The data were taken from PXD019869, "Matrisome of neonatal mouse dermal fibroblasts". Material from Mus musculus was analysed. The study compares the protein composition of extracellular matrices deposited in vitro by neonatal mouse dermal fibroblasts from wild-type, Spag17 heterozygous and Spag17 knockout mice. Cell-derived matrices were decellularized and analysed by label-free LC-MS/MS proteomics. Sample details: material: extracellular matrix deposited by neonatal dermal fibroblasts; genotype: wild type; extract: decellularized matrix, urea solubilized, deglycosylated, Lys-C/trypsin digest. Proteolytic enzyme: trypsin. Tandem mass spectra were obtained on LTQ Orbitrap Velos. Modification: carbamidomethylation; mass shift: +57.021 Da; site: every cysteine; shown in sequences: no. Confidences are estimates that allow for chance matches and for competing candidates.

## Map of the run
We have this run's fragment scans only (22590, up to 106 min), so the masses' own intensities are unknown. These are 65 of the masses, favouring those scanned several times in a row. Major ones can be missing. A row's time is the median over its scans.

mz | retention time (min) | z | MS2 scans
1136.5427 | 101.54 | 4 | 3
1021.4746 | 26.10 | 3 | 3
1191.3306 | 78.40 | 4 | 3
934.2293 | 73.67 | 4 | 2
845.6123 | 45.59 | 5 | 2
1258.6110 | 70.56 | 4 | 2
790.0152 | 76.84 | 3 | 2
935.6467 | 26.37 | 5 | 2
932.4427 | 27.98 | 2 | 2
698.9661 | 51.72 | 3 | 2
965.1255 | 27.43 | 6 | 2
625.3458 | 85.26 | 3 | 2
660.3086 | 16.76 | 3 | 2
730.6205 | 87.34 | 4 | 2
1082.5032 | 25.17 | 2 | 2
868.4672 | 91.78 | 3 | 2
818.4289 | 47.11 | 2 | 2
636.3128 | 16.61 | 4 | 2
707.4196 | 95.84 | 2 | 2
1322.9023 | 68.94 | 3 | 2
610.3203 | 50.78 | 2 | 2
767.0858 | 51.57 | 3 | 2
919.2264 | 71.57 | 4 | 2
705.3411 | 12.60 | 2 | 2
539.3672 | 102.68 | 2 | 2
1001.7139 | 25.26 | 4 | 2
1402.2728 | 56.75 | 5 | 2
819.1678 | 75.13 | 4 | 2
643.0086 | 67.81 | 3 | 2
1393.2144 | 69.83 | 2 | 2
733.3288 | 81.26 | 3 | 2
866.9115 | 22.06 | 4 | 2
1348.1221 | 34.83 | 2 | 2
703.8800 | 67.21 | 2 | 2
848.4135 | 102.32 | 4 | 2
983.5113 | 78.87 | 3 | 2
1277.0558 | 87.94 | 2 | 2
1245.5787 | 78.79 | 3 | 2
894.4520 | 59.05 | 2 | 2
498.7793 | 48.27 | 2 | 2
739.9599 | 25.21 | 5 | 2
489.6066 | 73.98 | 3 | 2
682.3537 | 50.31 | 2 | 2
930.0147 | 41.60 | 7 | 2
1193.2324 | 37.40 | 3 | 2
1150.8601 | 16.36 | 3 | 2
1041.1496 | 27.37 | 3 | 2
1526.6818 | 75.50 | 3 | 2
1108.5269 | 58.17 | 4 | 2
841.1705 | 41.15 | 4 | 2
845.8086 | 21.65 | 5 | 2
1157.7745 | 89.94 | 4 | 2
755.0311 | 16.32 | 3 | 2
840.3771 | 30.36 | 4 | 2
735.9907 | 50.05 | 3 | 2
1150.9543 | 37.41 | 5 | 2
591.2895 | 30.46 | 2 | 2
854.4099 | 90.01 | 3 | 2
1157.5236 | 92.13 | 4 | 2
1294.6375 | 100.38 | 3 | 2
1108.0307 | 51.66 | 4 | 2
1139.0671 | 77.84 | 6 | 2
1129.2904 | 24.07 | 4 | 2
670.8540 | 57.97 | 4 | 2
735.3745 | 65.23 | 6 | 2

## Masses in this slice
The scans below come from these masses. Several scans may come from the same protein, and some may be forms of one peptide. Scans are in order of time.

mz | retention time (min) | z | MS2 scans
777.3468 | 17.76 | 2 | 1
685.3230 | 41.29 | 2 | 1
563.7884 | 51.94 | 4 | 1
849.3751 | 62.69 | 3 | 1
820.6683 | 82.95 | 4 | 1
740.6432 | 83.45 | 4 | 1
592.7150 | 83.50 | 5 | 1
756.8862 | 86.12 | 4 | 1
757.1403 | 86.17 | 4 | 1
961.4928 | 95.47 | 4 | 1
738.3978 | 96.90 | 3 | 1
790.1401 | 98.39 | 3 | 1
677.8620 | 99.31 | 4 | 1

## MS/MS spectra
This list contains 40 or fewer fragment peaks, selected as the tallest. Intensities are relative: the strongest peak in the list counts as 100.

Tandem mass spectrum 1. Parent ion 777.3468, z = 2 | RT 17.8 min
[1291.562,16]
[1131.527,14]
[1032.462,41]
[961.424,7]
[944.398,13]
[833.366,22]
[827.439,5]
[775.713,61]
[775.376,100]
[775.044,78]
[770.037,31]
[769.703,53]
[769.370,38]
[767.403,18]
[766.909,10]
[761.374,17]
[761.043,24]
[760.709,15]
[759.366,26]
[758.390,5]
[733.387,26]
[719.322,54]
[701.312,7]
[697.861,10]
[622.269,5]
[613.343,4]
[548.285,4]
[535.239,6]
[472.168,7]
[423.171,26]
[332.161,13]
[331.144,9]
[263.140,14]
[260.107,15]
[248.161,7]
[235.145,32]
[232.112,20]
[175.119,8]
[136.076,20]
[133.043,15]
Best match: YVCVAQNPSGDDTK
P(correct): 0.99
Protein: Immunoglobulin superfamily member 10 (Igsf10, Q3V1M1)
Assignments:
y2 +TK: 248.16
y5 +GDD: 535.24
y6 +S: 622.27
y7 +P: 719.32
y8 +N: 833.37
y9 +Q: 961.42
y10 +A: 1032.46
y11 +V: 1131.53
y12 +C: 1291.56
b2 +YV: 263.14
b3 +C: 423.17
y7-H2O: 701.31
y9-NH3: 944.40
a2: 235.15
int(CVA): 331.14
int(PSGDD): 472.17
imm. C(cam): 133.04
imm. Y: 136.08

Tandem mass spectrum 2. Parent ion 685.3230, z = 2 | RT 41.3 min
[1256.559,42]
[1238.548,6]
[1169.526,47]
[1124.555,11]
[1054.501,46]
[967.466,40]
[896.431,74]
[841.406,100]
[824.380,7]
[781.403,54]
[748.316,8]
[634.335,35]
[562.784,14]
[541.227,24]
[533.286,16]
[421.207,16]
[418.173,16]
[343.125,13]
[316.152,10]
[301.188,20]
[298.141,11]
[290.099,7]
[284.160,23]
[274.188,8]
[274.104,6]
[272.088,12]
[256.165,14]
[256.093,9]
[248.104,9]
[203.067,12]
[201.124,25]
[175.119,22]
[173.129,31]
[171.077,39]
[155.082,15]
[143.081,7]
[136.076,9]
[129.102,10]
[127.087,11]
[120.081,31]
Best match: LSDSADFTCVVR
P(correct): 0.99
Protein: Immunoglobulin superfamily member 10 (Igsf10, Q3V1M1)
Assignments:
y1 +R: 175.12
y2 +V: 274.19
y4 +CV: 533.29
y5 +T: 634.34
y6 +F: 781.40
y7 +D: 896.43
y8 +A: 967.47
y9 +S: 1054.50
y10 +D: 1169.53
y11 +S: 1256.56
b2 +LS: 201.12
b3 +D: 316.15
y11-H2O: 1238.55
b3-H2O: 298.14
a2: 173.13
int(SD): 203.07
int(DSA-H2O): 256.09
int(SDS-H2O): 272.09
int(DSA): 274.10
int(SDS): 290.10
imm. F: 120.08

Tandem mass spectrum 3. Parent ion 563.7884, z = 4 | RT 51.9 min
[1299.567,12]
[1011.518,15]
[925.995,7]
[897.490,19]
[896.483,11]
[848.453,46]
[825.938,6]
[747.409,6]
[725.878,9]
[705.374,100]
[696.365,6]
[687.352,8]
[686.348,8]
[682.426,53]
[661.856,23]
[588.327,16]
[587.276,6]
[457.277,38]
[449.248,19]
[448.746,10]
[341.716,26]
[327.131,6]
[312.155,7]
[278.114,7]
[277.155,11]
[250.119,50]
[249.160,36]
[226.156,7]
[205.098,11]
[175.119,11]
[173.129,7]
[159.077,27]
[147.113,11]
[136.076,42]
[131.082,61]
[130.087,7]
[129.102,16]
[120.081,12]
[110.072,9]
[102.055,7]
Best match: SAGGESLSLHCVSDGIPKPNVK
P(correct): 0.90
Protein: Immunoglobulin superfamily member 10 (Igsf10, Q3V1M1)
Assignments:
y1 +K: 147.11
y4 +PNV: 457.28
y6 +PK: 682.43
y6++: 341.72
y13++: 725.88
y15++ +SL: 825.94
y17++ +SL: 926.00
b2 +SA: 159.08
y1-H2O: 129.10
y1-NH3: 130.09
a2: 131.08
imm. E: 102.06
imm. H: 110.07

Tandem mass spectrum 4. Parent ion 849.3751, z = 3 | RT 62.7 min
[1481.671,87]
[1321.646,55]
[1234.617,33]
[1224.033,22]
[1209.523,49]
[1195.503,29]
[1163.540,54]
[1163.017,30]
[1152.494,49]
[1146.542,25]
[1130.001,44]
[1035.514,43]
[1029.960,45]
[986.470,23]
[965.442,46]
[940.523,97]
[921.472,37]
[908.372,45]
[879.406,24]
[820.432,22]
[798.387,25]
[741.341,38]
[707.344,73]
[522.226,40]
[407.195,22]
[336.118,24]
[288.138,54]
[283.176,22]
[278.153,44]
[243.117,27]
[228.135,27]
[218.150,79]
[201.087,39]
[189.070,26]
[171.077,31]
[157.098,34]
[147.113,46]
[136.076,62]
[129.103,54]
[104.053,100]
Best match: VGMAEEGDYICSAQNTLGKDEMK
P(correct): 0.99
Protein: Immunoglobulin superfamily member 10 (Igsf10, Q3V1M1)
Assignments:
y1 +K: 147.11
y2 +M: 278.15
y3 +E: 407.20
y4 +D: 522.23
y6 +GK: 707.34
y7 +L: 820.43
y8 +T: 921.47
y9 +N: 1035.51
y11 +AQ: 1234.62
y12 +S: 1321.65
y13 +C: 1481.67
y13++: 741.34
y15++ +YI: 879.41
y17++ +GD: 965.44
y18++ +E: 1029.96
y20++ +AE: 1130.00
y22++ +GM: 1224.03
b2 +VG: 157.10
b3 +M: 288.14
y10-NH3: 1146.54
a2: 129.10
int(GM): 189.07
int(AE): 201.09
int(GDY): 336.12
imm. M: 104.05
imm. Y: 136.08

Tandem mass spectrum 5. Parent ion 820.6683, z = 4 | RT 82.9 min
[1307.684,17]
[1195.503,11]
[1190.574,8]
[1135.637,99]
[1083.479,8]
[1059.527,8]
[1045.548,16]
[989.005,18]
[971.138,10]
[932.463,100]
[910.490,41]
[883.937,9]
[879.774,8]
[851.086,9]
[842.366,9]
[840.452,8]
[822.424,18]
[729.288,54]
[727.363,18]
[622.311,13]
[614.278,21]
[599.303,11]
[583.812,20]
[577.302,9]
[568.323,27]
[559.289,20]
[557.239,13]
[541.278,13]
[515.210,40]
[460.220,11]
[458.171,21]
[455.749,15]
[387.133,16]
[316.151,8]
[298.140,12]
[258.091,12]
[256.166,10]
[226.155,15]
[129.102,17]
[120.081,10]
Best match: AASFTVPTNSDVLLPCEAVGDPKPTIHWTR
P(correct): 0.90
Protein: Immunoglobulin superfamily member 10 (Igsf10, Q3V1M1)
Assignments:
y4: 599.30
y7 +PTI: 910.49
y7++: 455.75
y9 +PK: 1135.64
y9++: 568.32
y11 +GD: 1307.68
y15++: 883.94
y16++ +P: 932.46
y17++ +L: 989.01
y18++ +L: 1045.55
b6: 577.30
b12: 1190.57
b5-H2O: 460.22
b6-H2O: 559.29
int(PK): 226.16
int(PC): 258.09
int(PCE): 387.13
int(PCEA): 458.17
int(PTNSD): 515.21
int(PCEAV): 557.24
int(PTNSDV): 614.28
imm. F: 120.08

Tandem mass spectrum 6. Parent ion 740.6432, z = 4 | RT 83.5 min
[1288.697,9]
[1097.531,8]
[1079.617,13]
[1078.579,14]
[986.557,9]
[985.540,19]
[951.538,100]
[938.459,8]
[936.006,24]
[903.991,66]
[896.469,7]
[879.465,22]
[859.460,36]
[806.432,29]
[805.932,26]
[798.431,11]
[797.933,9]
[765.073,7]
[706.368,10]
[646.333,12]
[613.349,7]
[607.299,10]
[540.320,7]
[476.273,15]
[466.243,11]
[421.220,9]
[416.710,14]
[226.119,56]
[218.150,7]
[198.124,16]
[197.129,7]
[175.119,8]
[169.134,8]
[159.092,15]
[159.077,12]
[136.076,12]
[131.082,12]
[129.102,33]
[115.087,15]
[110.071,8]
Best match: GTPQPSVHWVLYDGTELKPLQLTHSR
P(correct): 0.90
Protein: Immunoglobulin superfamily member 10 (Igsf10, Q3V1M1)
Assignments:
y1 +R: 175.12
y8: 951.54
y8++: 476.27
y9++ +K: 540.32
y14++: 797.93
y15++ +Y: 879.47
y16++ +L: 936.01
y17++ +V: 985.54
y18++ +W: 1078.58
y19+++ +H: 765.07
y22++ +PSV: 1288.70
y22+++: 859.46
b2 +GT: 159.08
a2: 131.08
int(PQ-CO): 198.12
int(PQ): 226.12
int(PSVH): 421.22
int(PSVHW): 607.30
int(PQPSVH): 646.33
int(PSVHWV): 706.37
imm. H: 110.07
imm. Y: 136.08
imm. W: 159.09
y14++ M+1: 798.43

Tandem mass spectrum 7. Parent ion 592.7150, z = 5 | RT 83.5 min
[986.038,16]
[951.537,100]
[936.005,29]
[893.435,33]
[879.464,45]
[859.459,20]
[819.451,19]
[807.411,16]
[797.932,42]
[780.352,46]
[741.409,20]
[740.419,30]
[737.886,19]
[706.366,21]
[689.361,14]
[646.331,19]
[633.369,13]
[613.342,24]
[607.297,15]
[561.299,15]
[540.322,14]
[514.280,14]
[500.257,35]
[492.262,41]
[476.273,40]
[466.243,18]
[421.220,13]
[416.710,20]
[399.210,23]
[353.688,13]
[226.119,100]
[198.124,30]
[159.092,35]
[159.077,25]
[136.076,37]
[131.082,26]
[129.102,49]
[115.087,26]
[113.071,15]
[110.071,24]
Same neutral mass as scan 6, in a different charge state and at about the same time. The peaks in common include scan 6's b2, y8, y8++, y9++, y14++, y15++, y16++ and y22+++.
Best match: GTPQPSVHWVLYDGTELKPLQLTHSR
P(correct): 0.90
Protein: Immunoglobulin superfamily member 10 (Igsf10, Q3V1M1)
Assignments:
y3 +HSR: 399.21
y4 +T: 500.26
y5 +L: 613.34
y8 +PLQ: 951.54
y8++: 476.27
y9++ +K: 540.32
y13++: 740.42
y14++ +D: 797.93
y15++ +Y: 879.46
y16++ +L: 936.01
y22+++: 859.46
b2 +GT: 159.08
a2: 131.08
int(PQ-CO): 198.12
int(PQ): 226.12
int(PSVH): 421.22
int(PSVHW): 607.30
int(PQPSVH): 646.33
int(PSVHWV): 706.37
imm. H: 110.07
imm. Y: 136.08
imm. W: 159.09

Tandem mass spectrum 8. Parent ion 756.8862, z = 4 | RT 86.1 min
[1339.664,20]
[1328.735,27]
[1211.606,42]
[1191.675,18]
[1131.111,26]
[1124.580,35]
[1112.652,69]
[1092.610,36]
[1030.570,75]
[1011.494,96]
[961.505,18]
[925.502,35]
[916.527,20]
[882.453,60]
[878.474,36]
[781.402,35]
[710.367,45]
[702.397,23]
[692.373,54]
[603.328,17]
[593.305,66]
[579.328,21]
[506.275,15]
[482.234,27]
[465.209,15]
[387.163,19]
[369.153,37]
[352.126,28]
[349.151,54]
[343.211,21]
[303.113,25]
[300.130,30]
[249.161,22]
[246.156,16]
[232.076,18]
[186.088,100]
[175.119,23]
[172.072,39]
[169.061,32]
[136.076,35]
Best match: GQYLCAASNPLGVDHLHVTLSVVSYPAR
P(correct): 0.99
Protein: Immunoglobulin superfamily member 10 (Igsf10, Q3V1M1)
Assignments:
y1 +R: 175.12
y2 +A: 246.16
y3 +P: 343.21
y4 +Y: 506.28
y5 +S: 593.31
y6 +V: 692.37
y8 +SV: 878.47
y10 +TL: 1092.61
y11 +V: 1191.68
y12 +H: 1328.74
y17++: 925.50
y19++ +PL: 1030.57
y21++ +SN: 1131.11
b2 +GQ: 186.09
b3 +Y: 349.15
b2-NH3: 169.06
int(CA): 232.08
int(CAA): 303.11
imm. Y: 136.08

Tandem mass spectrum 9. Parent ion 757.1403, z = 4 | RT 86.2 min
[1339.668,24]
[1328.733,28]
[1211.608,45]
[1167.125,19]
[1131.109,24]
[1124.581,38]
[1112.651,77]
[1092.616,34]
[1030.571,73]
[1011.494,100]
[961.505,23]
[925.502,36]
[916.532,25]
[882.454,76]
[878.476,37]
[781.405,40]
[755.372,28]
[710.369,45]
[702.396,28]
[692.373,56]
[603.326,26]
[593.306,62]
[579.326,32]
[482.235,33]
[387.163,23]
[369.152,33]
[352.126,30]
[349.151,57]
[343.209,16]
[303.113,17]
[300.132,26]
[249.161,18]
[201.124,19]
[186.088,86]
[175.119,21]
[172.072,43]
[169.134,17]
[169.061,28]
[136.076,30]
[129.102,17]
Best match: GQYLCAASNPLGVDHLHVTLSVVSYPAR with an M+1 precursor
P(correct): 0.85
Could also be: something else 0.15
Protein: Immunoglobulin superfamily member 10 (Igsf10, Q3V1M1)
Assignments:
y1 +R: 175.12
y3 +PA: 343.21
y5 +SY: 593.31
y6 +V: 692.37
y8 +SV: 878.48
y10 +TL: 1092.62
y12 +HV: 1328.73
y17++: 925.50
y19++ +PL: 1030.57
y21++ +SN: 1131.11
b2 +GQ: 186.09
b3 +Y: 349.15
b2-NH3: 169.06
int(CAA): 303.11
imm. Y: 136.08

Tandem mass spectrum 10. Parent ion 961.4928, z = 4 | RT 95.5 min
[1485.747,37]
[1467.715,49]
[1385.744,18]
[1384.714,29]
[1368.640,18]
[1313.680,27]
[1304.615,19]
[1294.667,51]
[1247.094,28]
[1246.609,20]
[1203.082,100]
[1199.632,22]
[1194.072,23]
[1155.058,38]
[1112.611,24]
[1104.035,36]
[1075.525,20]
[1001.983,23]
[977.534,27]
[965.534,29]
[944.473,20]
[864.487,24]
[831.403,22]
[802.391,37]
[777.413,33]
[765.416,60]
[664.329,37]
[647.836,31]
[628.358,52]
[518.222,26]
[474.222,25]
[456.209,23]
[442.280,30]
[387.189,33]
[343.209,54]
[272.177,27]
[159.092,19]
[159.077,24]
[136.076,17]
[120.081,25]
Best match: TGEAMQLHCVALGVPKPQITWETPGYSLLSTATER with an M+1 precursor
P(correct): 0.60
Could also be: something else 0.40
Protein: Immunoglobulin superfamily member 10 (Igsf10, Q3V1M1), if the peptide is right
Assignments:
y6: 664.33
y7 +L: 777.41
y9 +SL: 977.53
y12 +PGY: 1294.67
y12++: 647.84
b2 +TG: 159.08
b13: 1368.64
b14 +V: 1467.72
int(TWET): 518.22
imm. Y: 136.08
imm. W: 159.09

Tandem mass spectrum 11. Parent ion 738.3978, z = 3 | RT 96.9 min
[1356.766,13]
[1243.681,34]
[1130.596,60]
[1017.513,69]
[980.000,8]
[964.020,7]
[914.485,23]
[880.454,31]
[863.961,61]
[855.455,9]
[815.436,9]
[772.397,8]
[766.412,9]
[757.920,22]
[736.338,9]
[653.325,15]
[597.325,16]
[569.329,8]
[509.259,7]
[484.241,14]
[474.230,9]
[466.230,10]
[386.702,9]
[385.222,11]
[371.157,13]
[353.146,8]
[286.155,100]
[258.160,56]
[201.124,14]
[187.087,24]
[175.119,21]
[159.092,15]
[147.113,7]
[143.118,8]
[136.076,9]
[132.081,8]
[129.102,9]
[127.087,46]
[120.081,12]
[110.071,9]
Best match: VWVTPDGTLIIHNLSLYDR with an M+1 precursor
P(correct): 0.99
Protein: Immunoglobulin superfamily member 10 (Igsf10, Q3V1M1)
Assignments:
y1 +R: 175.12
y5: 653.33
y6 +L: 766.41
y7 +N: 880.45
y8 +H: 1017.51
y8++: 509.26
y9 +I: 1130.60
y10 +I: 1243.68
y11 +L: 1356.77
y13++ +GT: 757.92
y14++ +D: 815.44
y15++ +P: 863.96
y16++ +T: 914.49
y17++ +V: 964.02
b2 +VW: 286.16
b3 +V: 385.22
y15-NH3++: 855.46
a2: 258.16
int(VT): 201.12
int(TPDG): 371.16
int(PDGTL): 484.24
int(PDGTLI): 597.33
imm. H: 110.07
imm. Y: 136.08
imm. W: 159.09

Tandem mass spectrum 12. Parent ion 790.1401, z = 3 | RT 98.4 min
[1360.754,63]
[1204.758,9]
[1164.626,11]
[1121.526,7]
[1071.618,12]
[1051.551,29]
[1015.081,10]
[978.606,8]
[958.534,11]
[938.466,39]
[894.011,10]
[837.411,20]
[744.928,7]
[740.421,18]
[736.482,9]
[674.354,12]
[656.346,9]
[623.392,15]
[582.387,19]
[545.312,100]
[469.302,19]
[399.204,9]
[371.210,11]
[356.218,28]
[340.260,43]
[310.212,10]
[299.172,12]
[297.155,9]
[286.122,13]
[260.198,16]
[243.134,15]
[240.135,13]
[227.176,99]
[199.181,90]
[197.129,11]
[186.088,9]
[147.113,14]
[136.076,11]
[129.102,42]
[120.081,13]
Best match: LILLEIGQKPVILTYEPGMIK
P(correct): 0.99
Protein: Immunoglobulin superfamily member 10 (Igsf10, Q3V1M1)
Assignments:
y1 +K: 147.11
y2 +I: 260.20
y5 +PGM: 545.31
y6 +E: 674.35
y7 +Y: 837.41
y8 +T: 938.47
y9 +L: 1051.55
y10 +I: 1164.63
y12 +PV: 1360.75
y13++ +K: 744.93
y16++ +IGQ: 894.01
y17++ +E: 958.53
y18++ +L: 1015.08
y19++ +L: 1071.62
b2 +LI: 227.18
b3 +L: 340.26
b5 +LE: 582.39
b11: 1204.76
y1-H2O: 129.10
y6-H2O: 656.35
a2: 199.18
int(GQ): 186.09
int(PV): 197.13
int(LE): 243.13
int(PGM): 286.12
int(IGQ): 299.17
int(PVI): 310.21
int(LLE): 356.22
int(PGMI): 399.20
int(ILLE): 469.30
imm. Y: 136.08

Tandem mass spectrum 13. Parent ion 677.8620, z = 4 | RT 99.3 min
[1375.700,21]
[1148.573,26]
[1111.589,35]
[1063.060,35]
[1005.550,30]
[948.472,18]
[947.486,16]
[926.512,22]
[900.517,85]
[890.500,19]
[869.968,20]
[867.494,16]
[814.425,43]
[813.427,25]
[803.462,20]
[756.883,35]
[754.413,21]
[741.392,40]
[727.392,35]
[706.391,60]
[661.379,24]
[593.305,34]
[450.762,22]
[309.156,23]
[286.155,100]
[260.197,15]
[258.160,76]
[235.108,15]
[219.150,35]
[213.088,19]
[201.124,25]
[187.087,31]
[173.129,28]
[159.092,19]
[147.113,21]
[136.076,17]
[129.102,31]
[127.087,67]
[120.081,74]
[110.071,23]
Best match: VWVTPDGTLIIHNLSLYDRGFYK with an M+1 precursor
P(correct): 0.99
Protein: Immunoglobulin superfamily member 10 (Igsf10, Q3V1M1)
Assignments:
y1 +K: 147.11
y9: 1148.57
y11 +NL: 1375.70
y12++ +H: 756.88
y13++ +I: 813.43
y14++ +I: 869.97
y15++ +L: 926.51
y17++ +GT: 1005.55
y18++ +D: 1063.06
y19++ +P: 1111.59
y19+++: 741.39
b2 +VW: 286.16
y1-H2O: 129.10
a2: 258.16
int(VT-CO): 173.13
int(VT): 201.12
int(PD): 213.09
imm. H: 110.07
imm. F: 120.08
imm. Y: 136.08
imm. W: 159.09

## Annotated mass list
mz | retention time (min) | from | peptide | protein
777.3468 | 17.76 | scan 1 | YVCVAQNPSGDDTK | Igsf10
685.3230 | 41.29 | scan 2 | LSDSADFTCVVR | Igsf10
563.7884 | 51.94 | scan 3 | SAGGESLSLHCVSDGIPKPNVK | Igsf10
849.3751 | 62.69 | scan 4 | VGMAEEGDYICSAQNTLGKDEMK | Igsf10
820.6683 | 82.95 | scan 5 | AASFTVPTNSDVLLPCEAVGDPKPTIHWTR | Igsf10
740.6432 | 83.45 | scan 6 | GTPQPSVHWVLYDGTELKPLQLTHSR | Igsf10
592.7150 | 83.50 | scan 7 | GTPQPSVHWVLYDGTELKPLQLTHSR | Igsf10
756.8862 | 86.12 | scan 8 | GQYLCAASNPLGVDHLHVTLSVVSYPAR | Igsf10
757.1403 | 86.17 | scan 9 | GQYLCAASNPLGVDHLHVTLSVVSYPAR with an M+1 precursor | Igsf10
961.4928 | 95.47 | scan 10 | TGEAMQLHCVALGVPKPQITWETPGYSLLSTATER with an M+1 precursor (uncertain) | Igsf10, if the peptide is right
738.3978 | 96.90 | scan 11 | VWVTPDGTLIIHNLSLYDR with an M+1 precursor | Igsf10
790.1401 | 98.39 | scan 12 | LILLEIGQKPVILTYEPGMIK | Igsf10
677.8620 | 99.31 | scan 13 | VWVTPDGTLIIHNLSLYDRGFYK with an M+1 precursor | Igsf10

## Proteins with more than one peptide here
- Scans 1, 2, 3, 4, 5, 6, 7, 8, 9, 11, 12 and 13: 10 peptides of Immunoglobulin superfamily member 10 (Igsf10, Q3V1M1). These scans cover residues 1626-1655, 1690-1717, 1768-1790, 1839-1864, 2080-2102, 2182-2195, 2276-2287 and 2394-2436 of its 2594 residues. Scan 10 may belong here too.